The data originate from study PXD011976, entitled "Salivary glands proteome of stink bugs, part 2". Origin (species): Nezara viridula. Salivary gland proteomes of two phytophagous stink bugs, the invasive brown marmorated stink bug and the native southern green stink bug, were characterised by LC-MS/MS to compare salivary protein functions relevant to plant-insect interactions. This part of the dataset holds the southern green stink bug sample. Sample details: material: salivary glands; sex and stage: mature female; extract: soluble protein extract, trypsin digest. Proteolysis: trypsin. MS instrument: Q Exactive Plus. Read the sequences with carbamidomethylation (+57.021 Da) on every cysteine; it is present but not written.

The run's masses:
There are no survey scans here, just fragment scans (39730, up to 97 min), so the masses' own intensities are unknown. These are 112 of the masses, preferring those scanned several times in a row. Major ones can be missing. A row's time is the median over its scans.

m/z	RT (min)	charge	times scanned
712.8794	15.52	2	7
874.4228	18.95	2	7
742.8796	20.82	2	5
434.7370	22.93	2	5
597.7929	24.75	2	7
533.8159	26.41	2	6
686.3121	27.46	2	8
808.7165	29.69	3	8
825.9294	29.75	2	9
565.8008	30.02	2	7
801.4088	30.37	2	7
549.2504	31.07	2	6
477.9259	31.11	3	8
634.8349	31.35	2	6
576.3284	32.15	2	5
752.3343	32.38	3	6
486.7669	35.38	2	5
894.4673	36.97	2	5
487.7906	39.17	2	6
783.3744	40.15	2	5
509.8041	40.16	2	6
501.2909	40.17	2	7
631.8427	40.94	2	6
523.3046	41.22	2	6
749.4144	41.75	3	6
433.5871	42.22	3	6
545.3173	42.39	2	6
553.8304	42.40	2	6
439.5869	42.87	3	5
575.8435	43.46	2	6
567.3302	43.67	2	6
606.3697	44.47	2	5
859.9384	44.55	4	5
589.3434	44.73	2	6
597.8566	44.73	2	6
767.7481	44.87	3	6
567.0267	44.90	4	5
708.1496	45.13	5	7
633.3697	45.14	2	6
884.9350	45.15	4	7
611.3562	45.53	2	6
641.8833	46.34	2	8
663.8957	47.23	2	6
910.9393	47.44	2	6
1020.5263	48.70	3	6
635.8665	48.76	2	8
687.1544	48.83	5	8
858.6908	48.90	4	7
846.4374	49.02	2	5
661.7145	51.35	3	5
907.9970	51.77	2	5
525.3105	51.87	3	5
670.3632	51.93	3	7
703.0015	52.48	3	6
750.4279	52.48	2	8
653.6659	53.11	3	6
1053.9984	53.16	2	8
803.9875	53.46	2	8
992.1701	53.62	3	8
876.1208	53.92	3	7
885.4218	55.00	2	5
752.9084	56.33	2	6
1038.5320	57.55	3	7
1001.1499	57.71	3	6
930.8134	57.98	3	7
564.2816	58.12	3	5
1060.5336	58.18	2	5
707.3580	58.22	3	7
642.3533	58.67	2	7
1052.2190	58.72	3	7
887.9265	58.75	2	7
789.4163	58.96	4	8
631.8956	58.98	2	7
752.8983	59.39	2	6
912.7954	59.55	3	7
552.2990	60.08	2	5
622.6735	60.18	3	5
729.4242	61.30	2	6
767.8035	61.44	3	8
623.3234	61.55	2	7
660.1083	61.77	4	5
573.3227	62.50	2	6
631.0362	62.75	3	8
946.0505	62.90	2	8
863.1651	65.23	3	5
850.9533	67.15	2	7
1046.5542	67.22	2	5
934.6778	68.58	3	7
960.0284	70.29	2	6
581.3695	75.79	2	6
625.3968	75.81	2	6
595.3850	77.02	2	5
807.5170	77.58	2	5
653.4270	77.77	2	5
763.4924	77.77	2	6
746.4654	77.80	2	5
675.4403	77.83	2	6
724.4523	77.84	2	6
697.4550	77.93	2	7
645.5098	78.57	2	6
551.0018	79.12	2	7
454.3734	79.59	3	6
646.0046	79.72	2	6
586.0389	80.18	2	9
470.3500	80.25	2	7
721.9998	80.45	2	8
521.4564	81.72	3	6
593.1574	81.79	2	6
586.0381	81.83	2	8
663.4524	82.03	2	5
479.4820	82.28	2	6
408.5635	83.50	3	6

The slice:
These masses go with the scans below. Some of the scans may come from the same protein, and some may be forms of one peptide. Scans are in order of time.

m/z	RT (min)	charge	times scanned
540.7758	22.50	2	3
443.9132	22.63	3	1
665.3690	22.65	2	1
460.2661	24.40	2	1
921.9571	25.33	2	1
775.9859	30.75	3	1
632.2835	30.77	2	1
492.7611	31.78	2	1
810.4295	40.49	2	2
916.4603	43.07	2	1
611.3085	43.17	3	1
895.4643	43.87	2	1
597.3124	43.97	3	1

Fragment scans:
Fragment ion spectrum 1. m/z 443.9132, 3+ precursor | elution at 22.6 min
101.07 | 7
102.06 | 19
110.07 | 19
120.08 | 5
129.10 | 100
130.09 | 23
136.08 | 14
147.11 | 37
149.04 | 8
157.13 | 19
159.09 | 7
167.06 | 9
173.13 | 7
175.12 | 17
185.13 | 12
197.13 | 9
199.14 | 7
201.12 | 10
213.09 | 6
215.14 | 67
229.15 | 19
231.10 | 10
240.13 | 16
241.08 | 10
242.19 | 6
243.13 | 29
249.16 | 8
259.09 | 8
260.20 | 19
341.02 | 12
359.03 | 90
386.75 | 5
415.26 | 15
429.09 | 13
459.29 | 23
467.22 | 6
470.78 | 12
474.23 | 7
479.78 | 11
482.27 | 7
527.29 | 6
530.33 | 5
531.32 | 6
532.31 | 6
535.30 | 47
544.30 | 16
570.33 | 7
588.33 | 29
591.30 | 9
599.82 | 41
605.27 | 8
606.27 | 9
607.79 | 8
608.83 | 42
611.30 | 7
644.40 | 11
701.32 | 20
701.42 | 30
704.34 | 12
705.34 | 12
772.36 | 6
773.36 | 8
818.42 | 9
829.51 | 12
Best match: LEEEKLEAQLK, 99%
Source protein: RRM domain-containing protein (NEZAVI_LOCUS10099, A0A9P0MSG6)
Assigned peaks: 101.07 = immonium Q, 102.06 = immonium E, 129.10 = y1-H2O, 130.09 = y1-NH3, 147.11 = y1, 215.14 = a2, 231.10 = EE-CO internal, 241.08 = EE-H2O internal, 242.19 = y2-H2O, 243.13 = b2, 259.09 = EE internal, 260.20 = y2, 415.26 = y7(2+), 459.29 = y4, 470.78 = y8-H2O(2+), 479.78 = y8(2+), 535.30 = y9-H2O(2+), 544.30 = y9(2+), 570.33 = y5-H2O, 588.33 = y5, 599.82 = y10-H2O(2+), 608.83 = y10(2+), 611.30 = b5-H2O, 701.42 = y6, 829.51 = y7

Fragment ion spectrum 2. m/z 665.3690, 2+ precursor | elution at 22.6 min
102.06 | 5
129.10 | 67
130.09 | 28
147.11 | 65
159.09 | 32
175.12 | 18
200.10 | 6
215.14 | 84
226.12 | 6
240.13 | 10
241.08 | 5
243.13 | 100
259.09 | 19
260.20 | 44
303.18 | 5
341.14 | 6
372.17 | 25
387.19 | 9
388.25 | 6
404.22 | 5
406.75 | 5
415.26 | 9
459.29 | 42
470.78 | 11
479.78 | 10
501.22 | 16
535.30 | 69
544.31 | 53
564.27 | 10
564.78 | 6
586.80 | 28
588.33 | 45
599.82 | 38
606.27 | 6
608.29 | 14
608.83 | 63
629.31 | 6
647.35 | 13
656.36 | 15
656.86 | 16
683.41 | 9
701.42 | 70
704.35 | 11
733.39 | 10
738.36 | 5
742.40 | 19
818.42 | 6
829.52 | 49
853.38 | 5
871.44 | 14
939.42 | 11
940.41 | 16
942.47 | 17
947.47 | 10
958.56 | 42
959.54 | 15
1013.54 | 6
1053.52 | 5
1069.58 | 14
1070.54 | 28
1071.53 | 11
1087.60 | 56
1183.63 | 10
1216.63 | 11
Same neutral mass as scan 1, in a different charge state and at about the same time. The peaks in common include scan 1's y4, y5, y6, y7, y7(2+), y8(2+), y9(2+) and y10(2+).
Best match: LEEEKLEAQLK, 99%
Source protein: RRM domain-containing protein (NEZAVI_LOCUS10099, A0A9P0MSG6)
Assigned peaks: 102.06 = immonium E, 129.10 = y1-H2O, 130.09 = y1-NH3, 147.11 = y1, 200.10 = AQ internal, 215.14 = a2, 241.08 = EE-H2O internal, 243.13 = b2, 259.09 = EE internal, 260.20 = y2, 372.17 = b3, 388.25 = y3, 406.75 = y7-NH3(2+), 415.26 = y7(2+), 459.29 = y4, 470.78 = y8-H2O(2+), 479.78 = y8(2+), 501.22 = b4, 535.30 = y9-H2O(2+), 544.31 = y9(2+), 588.33 = y5, 599.82 = y10-H2O(2+), 608.83 = y10(2+), 629.31 = b5, 656.36 = parent-H2O(2+), 656.86 = parent-NH3(2+), 683.41 = y6-H2O, 701.42 = y6, 742.40 = b6, 829.52 = y7, 871.44 = b7, 942.47 = b8, 958.56 = y8, 1053.52 = b9-NH3, 1069.58 = y9-H2O, 1070.54 = b9, 1087.60 = y9, 1183.63 = b10, 1216.63 = y10

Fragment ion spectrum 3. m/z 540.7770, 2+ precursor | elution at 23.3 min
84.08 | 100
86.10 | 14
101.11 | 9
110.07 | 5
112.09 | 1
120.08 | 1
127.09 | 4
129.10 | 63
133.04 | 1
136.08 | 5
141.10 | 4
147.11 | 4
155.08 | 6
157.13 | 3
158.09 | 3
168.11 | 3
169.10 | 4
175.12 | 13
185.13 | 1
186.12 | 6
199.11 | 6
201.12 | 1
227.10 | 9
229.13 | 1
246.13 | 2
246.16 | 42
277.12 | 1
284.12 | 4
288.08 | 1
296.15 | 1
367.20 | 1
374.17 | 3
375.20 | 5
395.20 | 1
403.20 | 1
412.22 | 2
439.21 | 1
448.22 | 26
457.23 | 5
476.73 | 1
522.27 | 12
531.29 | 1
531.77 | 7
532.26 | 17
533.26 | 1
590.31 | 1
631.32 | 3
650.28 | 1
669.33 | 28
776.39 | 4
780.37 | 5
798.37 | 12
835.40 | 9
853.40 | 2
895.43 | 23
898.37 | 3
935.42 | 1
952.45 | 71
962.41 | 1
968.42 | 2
Best match: KGPEFFEAR, 99%
Source protein: RRM domain-containing protein (NEZAVI_LOCUS10099, A0A9P0MSG6)
Assigned peaks: 84.08 = immonium K-NH3, 101.11 = a1, 112.09 = immonium R-NH3, 120.08 = immonium F, 127.09 = GP-CO internal, 155.08 = GP internal, 158.09 = y1-NH3, 168.11 = b2-H2O, 169.10 = b2-NH3, 175.12 = y1, 186.12 = b2, 199.11 = PE-CO internal, 227.10 = PE internal, 229.13 = y2-NH3, 246.16 = y2, 277.12 = EF internal, 284.12 = GPE internal, 374.17 = PEF internal, 375.20 = y3, 395.20 = b4-NH3, 412.22 = b4, 439.21 = y7-H2O(2+), 448.22 = y7(2+), 476.73 = y8(2+), 522.27 = y4, 531.77 = parent-H2O(2+), 532.26 = parent-NH3(2+), 650.28 = PEFFE internal, 669.33 = y5, 780.37 = y6-H2O, 798.37 = y6, 835.40 = b7, 895.43 = y7, 935.42 = y8-NH3, 952.45 = y8

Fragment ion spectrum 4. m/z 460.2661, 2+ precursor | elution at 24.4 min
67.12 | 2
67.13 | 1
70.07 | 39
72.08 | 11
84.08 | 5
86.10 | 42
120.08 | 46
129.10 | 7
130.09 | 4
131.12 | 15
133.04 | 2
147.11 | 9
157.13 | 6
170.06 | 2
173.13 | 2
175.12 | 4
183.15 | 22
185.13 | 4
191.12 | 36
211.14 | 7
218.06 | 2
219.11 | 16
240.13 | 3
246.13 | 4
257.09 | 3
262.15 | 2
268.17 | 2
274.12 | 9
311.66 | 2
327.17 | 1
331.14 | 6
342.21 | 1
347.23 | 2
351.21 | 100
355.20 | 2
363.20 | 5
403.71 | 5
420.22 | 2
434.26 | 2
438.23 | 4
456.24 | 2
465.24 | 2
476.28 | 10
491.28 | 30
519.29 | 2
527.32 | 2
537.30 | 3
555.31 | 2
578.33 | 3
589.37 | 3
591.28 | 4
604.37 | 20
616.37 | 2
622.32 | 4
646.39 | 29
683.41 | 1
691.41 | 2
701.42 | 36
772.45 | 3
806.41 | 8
Best match: FAPLGSTVK, 99%
Source protein: RRM domain-containing protein (NEZAVI_LOCUS10099, A0A9P0MSG6)
Assigned peaks: 70.07 = immonium P, 72.08 = immonium V, 84.08 = immonium K-NH3, 86.10 = immonium L/I, 120.08 = immonium F, 129.10 = y1-H2O, 130.09 = y1-NH3, 147.11 = y1, 183.15 = PL-CO internal, 191.12 = a2, 211.14 = PL internal, 219.11 = b2, 268.17 = PLG internal, 342.21 = y7-H2O(2+), 347.23 = y3, 351.21 = y7(2+), 355.20 = PLGS internal, 434.26 = y4, 456.24 = PLGST internal, 491.28 = y5, 555.31 = PLGSTV internal, 604.37 = y6, 683.41 = y7-H2O, 701.42 = y7, 772.45 = y8
Further peaks fit a co-eluting peptide: LCGILTSR, charge 2, m/z 460.25; its peaks: 175.12 = y1, 262.15 = y2, 274.12 = b2, 331.14 = b3, 363.20 = y3, 476.28 = y4, 589.37 = y5, 646.39 = y6, 806.41 = y7

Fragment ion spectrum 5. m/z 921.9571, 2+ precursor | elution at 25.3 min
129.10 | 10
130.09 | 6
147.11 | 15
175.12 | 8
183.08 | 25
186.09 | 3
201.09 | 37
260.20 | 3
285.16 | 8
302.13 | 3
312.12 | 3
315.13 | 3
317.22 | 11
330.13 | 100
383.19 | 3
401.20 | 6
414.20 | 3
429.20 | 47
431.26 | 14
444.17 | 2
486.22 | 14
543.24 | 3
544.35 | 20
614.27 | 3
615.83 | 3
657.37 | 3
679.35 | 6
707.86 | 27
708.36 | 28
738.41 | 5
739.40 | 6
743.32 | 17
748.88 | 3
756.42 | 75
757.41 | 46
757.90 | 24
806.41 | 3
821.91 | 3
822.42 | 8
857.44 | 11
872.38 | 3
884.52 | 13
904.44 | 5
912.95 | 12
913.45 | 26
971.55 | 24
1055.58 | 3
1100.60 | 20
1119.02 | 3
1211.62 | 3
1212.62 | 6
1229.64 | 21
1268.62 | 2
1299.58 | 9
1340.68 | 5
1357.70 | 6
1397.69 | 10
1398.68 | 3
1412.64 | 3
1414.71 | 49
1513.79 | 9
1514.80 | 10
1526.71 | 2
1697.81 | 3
Best match: [+42.0106]-SAEVGQEESKPDINGLK, 99%
Source protein: RRM domain-containing protein (NEZAVI_LOCUS10099, A0A9P0MSG6)
Assigned peaks: 129.10 = y1-H2O, 130.09 = y1-NH3, 147.11 = y1, 183.08 = b2-H2O, 186.09 = GQ internal, 201.09 = b2, 260.20 = y2, 285.16 = VGQ internal, 302.13 = a3, 312.12 = b3-H2O, 315.13 = GQE internal, 317.22 = y3, 330.13 = b3, 401.20 = a4, 414.20 = EVGQ internal, 429.20 = b4, 431.26 = y4, 444.17 = GQEE internal, 486.22 = b5, 544.35 = y5, 614.27 = b6, 679.35 = y12(2+), 707.86 = y13(2+), 708.36 = y13(2+) M+1, 738.41 = y7-H2O, 739.40 = y7-NH3, 743.32 = b7, 748.88 = y14-NH3(2+), 756.42 = y7, 821.91 = y15(2+), 857.44 = y16(2+), 884.52 = y8, 912.95 = parent-H2O(2+), 913.45 = parent-NH3(2+), 971.55 = y9, 1100.60 = y10, 1211.62 = y11-H2O, 1212.62 = y11-NH3, 1229.64 = y11, 1299.58 = b12, 1340.68 = y12-NH3, 1357.70 = y12, 1397.69 = y13-NH3, 1412.64 = b13, 1414.71 = y13, 1513.79 = y14, 1514.80 = y14 M+1, 1526.71 = b14

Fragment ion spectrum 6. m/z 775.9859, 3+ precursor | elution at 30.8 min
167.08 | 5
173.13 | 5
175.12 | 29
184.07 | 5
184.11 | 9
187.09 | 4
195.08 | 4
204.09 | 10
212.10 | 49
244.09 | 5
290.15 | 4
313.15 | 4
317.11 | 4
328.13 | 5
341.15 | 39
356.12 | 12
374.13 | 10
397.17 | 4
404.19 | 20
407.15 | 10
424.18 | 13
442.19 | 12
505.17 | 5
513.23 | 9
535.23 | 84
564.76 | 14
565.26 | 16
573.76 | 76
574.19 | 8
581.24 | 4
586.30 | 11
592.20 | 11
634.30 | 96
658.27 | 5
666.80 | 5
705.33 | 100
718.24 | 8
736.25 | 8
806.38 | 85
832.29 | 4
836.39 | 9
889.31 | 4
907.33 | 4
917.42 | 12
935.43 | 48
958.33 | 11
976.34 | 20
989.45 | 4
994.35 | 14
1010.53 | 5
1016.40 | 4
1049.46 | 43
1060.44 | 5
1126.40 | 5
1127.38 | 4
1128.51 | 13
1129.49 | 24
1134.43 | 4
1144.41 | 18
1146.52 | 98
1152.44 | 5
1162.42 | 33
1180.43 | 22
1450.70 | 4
Best match: GSGGDMSGSGGGSWPNETAVMNDR, 99%
Source protein: RRM domain-containing protein (NEZAVI_LOCUS10099, A0A9P0MSG6)
Assigned peaks: 175.12 = y1, 184.07 = b3-H2O, 184.11 = PN-CO internal, 212.10 = PN internal, 244.09 = NE internal, 290.15 = y2, 317.11 = SGGD internal, 341.15 = PNE internal, 356.12 = b5-H2O, 374.13 = b5, 404.19 = y3, 442.19 = PNET internal, 505.17 = b6, 513.23 = PNETA internal, 535.23 = y4, 564.76 = y10-H2O(2+), 565.26 = y10-NH3(2+), 573.76 = y10(2+), 574.19 = b7-H2O, 592.20 = b7, 634.30 = y5, 666.80 = y11(2+), 705.33 = y6, 718.24 = b9-H2O, 736.25 = b9, 806.38 = y7, 832.29 = b11-H2O, 889.31 = b12-H2O, 907.33 = b12, 917.42 = y8-H2O, 935.43 = y8, 976.34 = b13-H2O, 994.35 = b13, 1049.46 = y9, 1128.51 = y10-H2O, 1129.49 = y10-NH3, 1146.52 = y10, 1152.44 = a14, 1162.42 = b14-H2O, 1180.43 = b14

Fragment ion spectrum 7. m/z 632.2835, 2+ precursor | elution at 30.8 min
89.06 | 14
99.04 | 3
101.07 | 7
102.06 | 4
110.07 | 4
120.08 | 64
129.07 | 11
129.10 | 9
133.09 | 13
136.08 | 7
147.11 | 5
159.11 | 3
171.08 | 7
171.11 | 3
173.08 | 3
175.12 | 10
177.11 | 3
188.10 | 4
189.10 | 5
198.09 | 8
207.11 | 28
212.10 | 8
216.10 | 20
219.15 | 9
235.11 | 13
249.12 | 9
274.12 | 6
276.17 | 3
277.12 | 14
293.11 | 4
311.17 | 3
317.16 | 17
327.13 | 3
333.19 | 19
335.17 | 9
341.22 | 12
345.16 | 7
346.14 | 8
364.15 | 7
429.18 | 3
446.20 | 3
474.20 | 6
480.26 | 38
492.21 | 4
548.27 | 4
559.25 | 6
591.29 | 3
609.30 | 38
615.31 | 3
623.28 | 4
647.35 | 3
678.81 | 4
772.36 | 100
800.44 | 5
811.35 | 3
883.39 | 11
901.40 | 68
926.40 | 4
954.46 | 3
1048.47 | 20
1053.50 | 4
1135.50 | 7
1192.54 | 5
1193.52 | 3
Best match: AGSFEYEFGTR, 99%
Source protein: RRM domain-containing protein (NEZAVI_LOCUS10099, A0A9P0MSG6)
Assigned peaks: 101.07 = a2, 102.06 = immonium E, 120.08 = immonium F, 129.07 = b2, 136.08 = immonium Y, 175.12 = y1, 188.10 = a3, 198.09 = b3-H2O, 207.11 = SF-CO internal, 216.10 = b3, 235.11 = SF internal, 249.12 = FE-CO internal, 276.17 = y2, 277.12 = FE internal, 293.11 = EY internal, 333.19 = y3, 345.16 = b4-H2O, 346.14 = SFE-H2O internal, 364.15 = SFE internal, 474.20 = b5-H2O, 480.26 = y4, 492.21 = b5, 559.25 = y9-H2O(2+), 591.29 = y5-H2O, 609.30 = y5, 623.28 = parent-H2O(2+), 772.36 = y6, 883.39 = y7-H2O, 901.40 = y7, 1048.47 = y8, 1135.50 = y9

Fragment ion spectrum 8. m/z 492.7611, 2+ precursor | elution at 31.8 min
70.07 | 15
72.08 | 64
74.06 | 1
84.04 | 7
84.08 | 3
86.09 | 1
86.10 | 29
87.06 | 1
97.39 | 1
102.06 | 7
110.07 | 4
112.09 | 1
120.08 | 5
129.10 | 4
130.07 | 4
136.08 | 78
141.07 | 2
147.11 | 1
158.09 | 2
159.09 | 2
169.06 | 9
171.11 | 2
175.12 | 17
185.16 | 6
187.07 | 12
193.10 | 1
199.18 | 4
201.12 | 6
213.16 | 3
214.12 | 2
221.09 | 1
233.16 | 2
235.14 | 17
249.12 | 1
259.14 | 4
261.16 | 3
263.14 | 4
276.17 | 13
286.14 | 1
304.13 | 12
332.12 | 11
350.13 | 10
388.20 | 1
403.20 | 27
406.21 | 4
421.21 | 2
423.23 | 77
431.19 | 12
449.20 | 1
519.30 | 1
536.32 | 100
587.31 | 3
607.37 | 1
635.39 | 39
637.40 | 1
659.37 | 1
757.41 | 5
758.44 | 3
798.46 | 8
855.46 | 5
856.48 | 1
Best match: EGYVIFTR, 99%
Source protein: RRM domain-containing protein (NEZAVI_LOCUS10099, A0A9P0MSG6)
Assigned peaks: 72.08 = immonium V, 74.06 = immonium T, 84.04 = immonium E-H2O, 86.10 = immonium L/I, 102.06 = a1, 112.09 = immonium R-NH3, 120.08 = immonium F, 136.08 = immonium Y, 158.09 = y1-NH3, 169.06 = b2-H2O, 175.12 = y1, 185.16 = VI-CO internal, 187.07 = b2, 193.10 = GY-CO internal, 213.16 = VI internal, 221.09 = GY internal, 233.16 = IF-CO internal, 235.14 = YV-CO internal, 249.12 = FT internal, 259.14 = y2-NH3, 261.16 = IF internal, 263.14 = YV internal, 276.17 = y2, 332.12 = b3-H2O, 350.13 = b3, 406.21 = y3-NH3, 421.21 = a4, 423.23 = y3, 431.19 = b4-H2O, 449.20 = b4, 519.30 = y4-NH3, 536.32 = y4, 635.39 = y5, 798.46 = y6, 855.46 = y7

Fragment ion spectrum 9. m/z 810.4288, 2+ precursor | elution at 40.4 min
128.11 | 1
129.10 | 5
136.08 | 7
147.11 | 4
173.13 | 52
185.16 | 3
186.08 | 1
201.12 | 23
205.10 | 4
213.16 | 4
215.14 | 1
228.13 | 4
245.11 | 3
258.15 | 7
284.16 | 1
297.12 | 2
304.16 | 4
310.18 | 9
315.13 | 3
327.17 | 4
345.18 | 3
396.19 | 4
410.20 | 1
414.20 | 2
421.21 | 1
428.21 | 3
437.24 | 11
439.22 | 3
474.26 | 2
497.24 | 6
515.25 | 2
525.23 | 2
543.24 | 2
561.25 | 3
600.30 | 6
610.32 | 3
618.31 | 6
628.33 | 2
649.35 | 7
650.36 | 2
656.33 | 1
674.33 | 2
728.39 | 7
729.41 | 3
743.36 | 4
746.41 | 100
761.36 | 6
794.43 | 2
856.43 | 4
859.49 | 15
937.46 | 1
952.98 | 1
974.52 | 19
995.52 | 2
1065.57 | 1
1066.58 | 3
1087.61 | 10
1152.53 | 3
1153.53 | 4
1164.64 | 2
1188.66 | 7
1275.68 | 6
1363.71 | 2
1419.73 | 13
Best match: TVGSSTLDIPPLEYK, 99%
Source protein: RRM domain-containing protein (NEZAVI_LOCUS10099, A0A9P0MSG6)
Assigned peaks: 129.10 = y1-H2O, 136.08 = immonium Y, 147.11 = y1, 173.13 = a2, 201.12 = b2, 215.14 = TL internal, 258.15 = b3, 310.18 = y2, 327.17 = b4-H2O, 345.18 = b4, 414.20 = b5-H2O, 421.21 = y3-H2O, 437.24 = PPLE internal, 439.22 = y3, 515.25 = b6-H2O, 600.30 = PPLEY internal, 628.33 = b7-H2O, 649.35 = y5, 728.39 = y6-H2O, 743.36 = b8-H2O, 746.41 = y6, 761.36 = b8, 856.43 = b9-H2O, 859.49 = y7, 974.52 = y8, 1087.61 = y9, 1188.66 = y10, 1275.68 = y11, 1419.73 = y13

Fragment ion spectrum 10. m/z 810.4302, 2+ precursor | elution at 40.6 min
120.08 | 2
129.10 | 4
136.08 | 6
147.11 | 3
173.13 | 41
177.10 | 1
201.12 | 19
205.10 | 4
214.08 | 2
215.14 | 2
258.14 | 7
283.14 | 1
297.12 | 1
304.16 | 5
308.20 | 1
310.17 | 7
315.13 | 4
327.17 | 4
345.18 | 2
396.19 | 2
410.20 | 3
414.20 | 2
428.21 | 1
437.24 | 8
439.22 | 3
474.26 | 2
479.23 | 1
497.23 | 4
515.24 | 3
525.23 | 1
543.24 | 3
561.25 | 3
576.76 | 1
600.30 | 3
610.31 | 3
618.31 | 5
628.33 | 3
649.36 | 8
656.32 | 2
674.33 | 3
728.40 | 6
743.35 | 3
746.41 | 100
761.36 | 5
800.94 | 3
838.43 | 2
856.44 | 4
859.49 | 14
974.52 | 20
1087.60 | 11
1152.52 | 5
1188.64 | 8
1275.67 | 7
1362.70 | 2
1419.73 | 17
The same precursor as scan 9 and at about the same time. Shared peaks include that scan's y5, y6, y7, y8, y9, y10, y11 and y13.
Best match: TVGSSTLDIPPLEYK, 99%
Source protein: RRM domain-containing protein (NEZAVI_LOCUS10099, A0A9P0MSG6)
Assigned peaks: 129.10 = y1-H2O, 136.08 = immonium Y, 147.11 = y1, 173.13 = a2, 201.12 = b2, 215.14 = TL internal, 258.14 = b3, 308.20 = IPP internal, 310.17 = y2, 327.17 = b4-H2O, 345.18 = b4, 414.20 = b5-H2O, 437.24 = PPLE internal, 439.22 = y3, 515.24 = b6-H2O, 600.30 = PPLEY internal, 628.33 = b7-H2O, 649.36 = y5, 728.40 = y6-H2O, 743.35 = b8-H2O, 746.41 = y6, 761.36 = b8, 856.44 = b9-H2O, 859.49 = y7, 974.52 = y8, 1087.60 = y9, 1188.64 = y10, 1275.67 = y11, 1362.70 = y12, 1419.73 = y13

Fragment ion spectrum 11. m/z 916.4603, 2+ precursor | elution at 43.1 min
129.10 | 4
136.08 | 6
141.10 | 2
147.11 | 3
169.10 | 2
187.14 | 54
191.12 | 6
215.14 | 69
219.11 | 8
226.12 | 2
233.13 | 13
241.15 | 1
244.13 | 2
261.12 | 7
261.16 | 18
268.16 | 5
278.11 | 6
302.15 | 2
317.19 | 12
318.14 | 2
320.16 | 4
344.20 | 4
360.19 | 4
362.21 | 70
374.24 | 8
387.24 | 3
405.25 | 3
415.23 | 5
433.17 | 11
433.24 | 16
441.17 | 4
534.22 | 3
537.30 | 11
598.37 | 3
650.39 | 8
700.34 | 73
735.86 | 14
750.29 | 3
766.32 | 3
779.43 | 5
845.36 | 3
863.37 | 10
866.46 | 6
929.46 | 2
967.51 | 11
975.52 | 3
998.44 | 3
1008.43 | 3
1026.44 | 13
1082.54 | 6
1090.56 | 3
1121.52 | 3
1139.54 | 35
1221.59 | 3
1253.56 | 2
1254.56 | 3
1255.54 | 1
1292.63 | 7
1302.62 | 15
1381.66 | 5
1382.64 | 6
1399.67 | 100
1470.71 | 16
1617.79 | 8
Best match: TLFAPYGDTSELYINK, 99%
Source protein: RRM domain-containing protein (NEZAVI_LOCUS10099, A0A9P0MSG6)
Assigned peaks: 129.10 = y1-H2O, 136.08 = immonium Y, 141.10 = AP-CO internal, 147.11 = y1, 169.10 = AP internal, 187.14 = a2, 191.12 = FA-CO internal, 215.14 = b2, 219.11 = FA internal, 233.13 = PY-CO internal, 244.13 = y2-NH3, 261.12 = PY internal, 261.16 = y2, 318.14 = PYG internal, 344.20 = b3-H2O, 362.21 = b3, 374.24 = y3, 405.25 = a4, 415.23 = b4-H2O, 433.17 = PYGD internal, 433.24 = b4, 534.22 = PYGDT internal, 537.30 = y4, 650.39 = y5, 700.34 = y12(2+), 735.86 = y13(2+), 779.43 = y6, 866.46 = y7, 967.51 = y8, 1082.54 = y9, 1139.54 = y10, 1302.62 = y11, 1381.66 = y12-H2O, 1382.64 = y12-NH3, 1399.67 = y12, 1470.71 = y13, 1617.79 = y14

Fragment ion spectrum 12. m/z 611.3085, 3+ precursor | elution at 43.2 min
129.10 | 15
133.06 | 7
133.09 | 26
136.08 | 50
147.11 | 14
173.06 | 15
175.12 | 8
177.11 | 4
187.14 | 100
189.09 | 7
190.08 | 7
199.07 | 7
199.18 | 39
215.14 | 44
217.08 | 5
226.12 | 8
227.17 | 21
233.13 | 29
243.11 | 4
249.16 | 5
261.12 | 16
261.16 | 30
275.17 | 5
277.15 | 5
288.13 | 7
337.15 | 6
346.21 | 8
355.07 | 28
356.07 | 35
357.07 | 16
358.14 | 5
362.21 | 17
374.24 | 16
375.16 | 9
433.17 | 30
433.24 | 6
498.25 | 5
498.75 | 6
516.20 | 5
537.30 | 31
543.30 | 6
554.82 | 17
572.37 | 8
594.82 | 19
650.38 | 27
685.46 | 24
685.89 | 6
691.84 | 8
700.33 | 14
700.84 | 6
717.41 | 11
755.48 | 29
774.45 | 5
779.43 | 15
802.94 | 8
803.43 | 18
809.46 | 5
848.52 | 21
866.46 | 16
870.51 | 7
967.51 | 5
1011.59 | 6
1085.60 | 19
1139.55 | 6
The same neutral mass as scan 11, in a different charge state and at about the same time. Shared peaks include that scan's y3, y4, y5, y6, y7, y8, y10 and y12(2+).
Best match: TLFAPYGDTSELYINK, 99%
Source protein: RRM domain-containing protein (NEZAVI_LOCUS10099, A0A9P0MSG6)
Assigned peaks: 129.10 = y1-H2O, 136.08 = immonium Y, 147.11 = y1, 187.14 = a2, 215.14 = b2, 261.16 = y2, 362.21 = b3, 374.24 = y3, 433.17 = PYGD internal, 433.24 = b4, 537.30 = y4, 650.38 = y5, 700.33 = y12(2+), 779.43 = y6, 866.46 = y7, 967.51 = y8, 1139.55 = y10

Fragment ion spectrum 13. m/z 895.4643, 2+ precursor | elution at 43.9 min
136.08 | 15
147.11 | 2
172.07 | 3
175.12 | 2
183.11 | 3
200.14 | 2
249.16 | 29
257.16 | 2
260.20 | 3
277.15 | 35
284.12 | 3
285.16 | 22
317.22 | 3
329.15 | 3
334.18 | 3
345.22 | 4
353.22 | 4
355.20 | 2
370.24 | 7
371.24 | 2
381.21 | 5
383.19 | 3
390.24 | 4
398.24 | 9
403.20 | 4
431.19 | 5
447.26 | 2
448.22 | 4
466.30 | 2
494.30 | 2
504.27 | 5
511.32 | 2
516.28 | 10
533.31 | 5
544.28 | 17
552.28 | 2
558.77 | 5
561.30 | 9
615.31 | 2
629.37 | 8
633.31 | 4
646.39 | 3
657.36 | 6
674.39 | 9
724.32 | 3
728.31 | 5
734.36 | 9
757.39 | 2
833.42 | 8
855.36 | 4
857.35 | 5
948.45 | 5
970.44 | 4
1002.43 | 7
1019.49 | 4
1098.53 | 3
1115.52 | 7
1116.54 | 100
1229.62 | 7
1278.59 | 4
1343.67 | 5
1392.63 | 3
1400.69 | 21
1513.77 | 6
Best match: LYIGNLPADVTEDELK, 99%
Source protein: RRM domain-containing protein (NEZAVI_LOCUS10099, A0A9P0MSG6)
Assigned peaks: 136.08 = immonium Y, 147.11 = y1, 172.07 = GN internal, 249.16 = a2, 260.20 = y2, 277.15 = b2, 284.12 = PAD internal, 285.16 = IGN internal, 334.18 = YIG internal, 383.19 = PADV internal, 390.24 = b3, 398.24 = IGNL internal, 447.26 = b4, 448.22 = YIGN internal, 504.27 = y4, 533.31 = a5, 544.28 = b5-NH3, 558.77 = y10(2+), 561.30 = b5, 615.31 = y11(2+), 633.31 = y5, 646.39 = a6, 657.36 = b6-NH3, 674.39 = b6, 734.36 = y6, 757.39 = y14(2+), 833.42 = y7, 948.45 = y8, 1019.49 = y9, 1098.53 = y10-H2O, 1116.54 = y10, 1229.62 = y11, 1343.67 = y12, 1400.69 = y13, 1513.77 = y14

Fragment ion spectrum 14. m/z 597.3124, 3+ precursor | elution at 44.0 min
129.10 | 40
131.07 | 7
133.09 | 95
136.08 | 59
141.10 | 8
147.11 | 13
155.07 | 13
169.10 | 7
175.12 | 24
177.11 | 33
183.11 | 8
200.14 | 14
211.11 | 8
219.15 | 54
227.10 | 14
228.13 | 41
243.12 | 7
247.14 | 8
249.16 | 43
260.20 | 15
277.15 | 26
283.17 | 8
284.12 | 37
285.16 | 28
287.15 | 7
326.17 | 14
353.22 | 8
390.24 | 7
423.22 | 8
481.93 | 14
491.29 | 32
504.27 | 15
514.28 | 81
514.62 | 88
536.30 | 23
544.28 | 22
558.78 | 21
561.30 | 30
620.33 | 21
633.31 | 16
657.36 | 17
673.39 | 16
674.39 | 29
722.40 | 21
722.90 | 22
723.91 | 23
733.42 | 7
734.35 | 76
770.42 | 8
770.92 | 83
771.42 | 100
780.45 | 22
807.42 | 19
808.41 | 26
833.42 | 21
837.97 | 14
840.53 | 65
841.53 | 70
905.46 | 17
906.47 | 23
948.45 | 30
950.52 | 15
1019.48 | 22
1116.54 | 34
The same neutral mass as scan 13, at another charge and at about the same time. The peaks in common include that scan's y4, y5, y6, y7, y8, y9, y10 and y10(2+).
Best match: LYIGNLPADVTEDELK, 99%
Source protein: RRM domain-containing protein (NEZAVI_LOCUS10099, A0A9P0MSG6)
Assigned peaks: 129.10 = y1-H2O, 136.08 = immonium Y, 147.11 = y1, 249.16 = a2, 260.20 = y2, 277.15 = b2, 284.12 = PAD internal, 285.16 = IGN internal, 390.24 = b3, 504.27 = y4, 544.28 = b5-NH3, 558.78 = y10(2+), 561.30 = b5, 633.31 = y5, 657.36 = b6-NH3, 674.39 = b6, 734.35 = y6, 833.42 = y7, 948.45 = y8, 1019.48 = y9, 1116.54 = y10
Further peaks fit a co-eluting peptide: FVPPEVLVGDLETSKR, charge 3, m/z 596.00; its peaks: 175.12 = y1, 247.14 = b2, 491.29 = y4, 620.33 = y5, 733.42 = y6, 905.46 = y8

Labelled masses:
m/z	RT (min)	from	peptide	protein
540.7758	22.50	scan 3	KGPEFFEAR	RRM domain-containing protein (A0A9P0MSG6)
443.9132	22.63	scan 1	LEEEKLEAQLK	RRM domain-containing protein (A0A9P0MSG6)
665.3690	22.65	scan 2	LEEEKLEAQLK	RRM domain-containing protein (A0A9P0MSG6)
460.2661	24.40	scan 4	FAPLGSTVK	RRM domain-containing protein (A0A9P0MSG6)
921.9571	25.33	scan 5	[+42.0106]-SAEVGQEESKPDINGLK	RRM domain-containing protein (A0A9P0MSG6)
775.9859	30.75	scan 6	GSGGDMSGSGGGSWPNETAVMNDR	RRM domain-containing protein (A0A9P0MSG6)
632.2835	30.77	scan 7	AGSFEYEFGTR	RRM domain-containing protein (A0A9P0MSG6)
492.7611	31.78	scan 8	EGYVIFTR	RRM domain-containing protein (A0A9P0MSG6)
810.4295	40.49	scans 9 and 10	TVGSSTLDIPPLEYK	RRM domain-containing protein (A0A9P0MSG6)
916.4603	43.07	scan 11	TLFAPYGDTSELYINK	RRM domain-containing protein (A0A9P0MSG6)
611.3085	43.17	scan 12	TLFAPYGDTSELYINK	RRM domain-containing protein (A0A9P0MSG6)
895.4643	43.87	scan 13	LYIGNLPADVTEDELK	RRM domain-containing protein (A0A9P0MSG6)
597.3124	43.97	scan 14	LYIGNLPADVTEDELK	RRM domain-containing protein (A0A9P0MSG6)

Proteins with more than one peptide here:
- Scans 1, 2, 3, 4, 5, 6, 7, 8, 9, 10, 11, 12, 13 and 14: 10 peptides of RRM domain-containing protein (NEZAVI_LOCUS10099, A0A9P0MSG6). These scans cover residues 2-18, 104-127, 131-145, 155-186, 222-230, 269-276, 323-331, 340-350 and 371-381 of its 483 residues.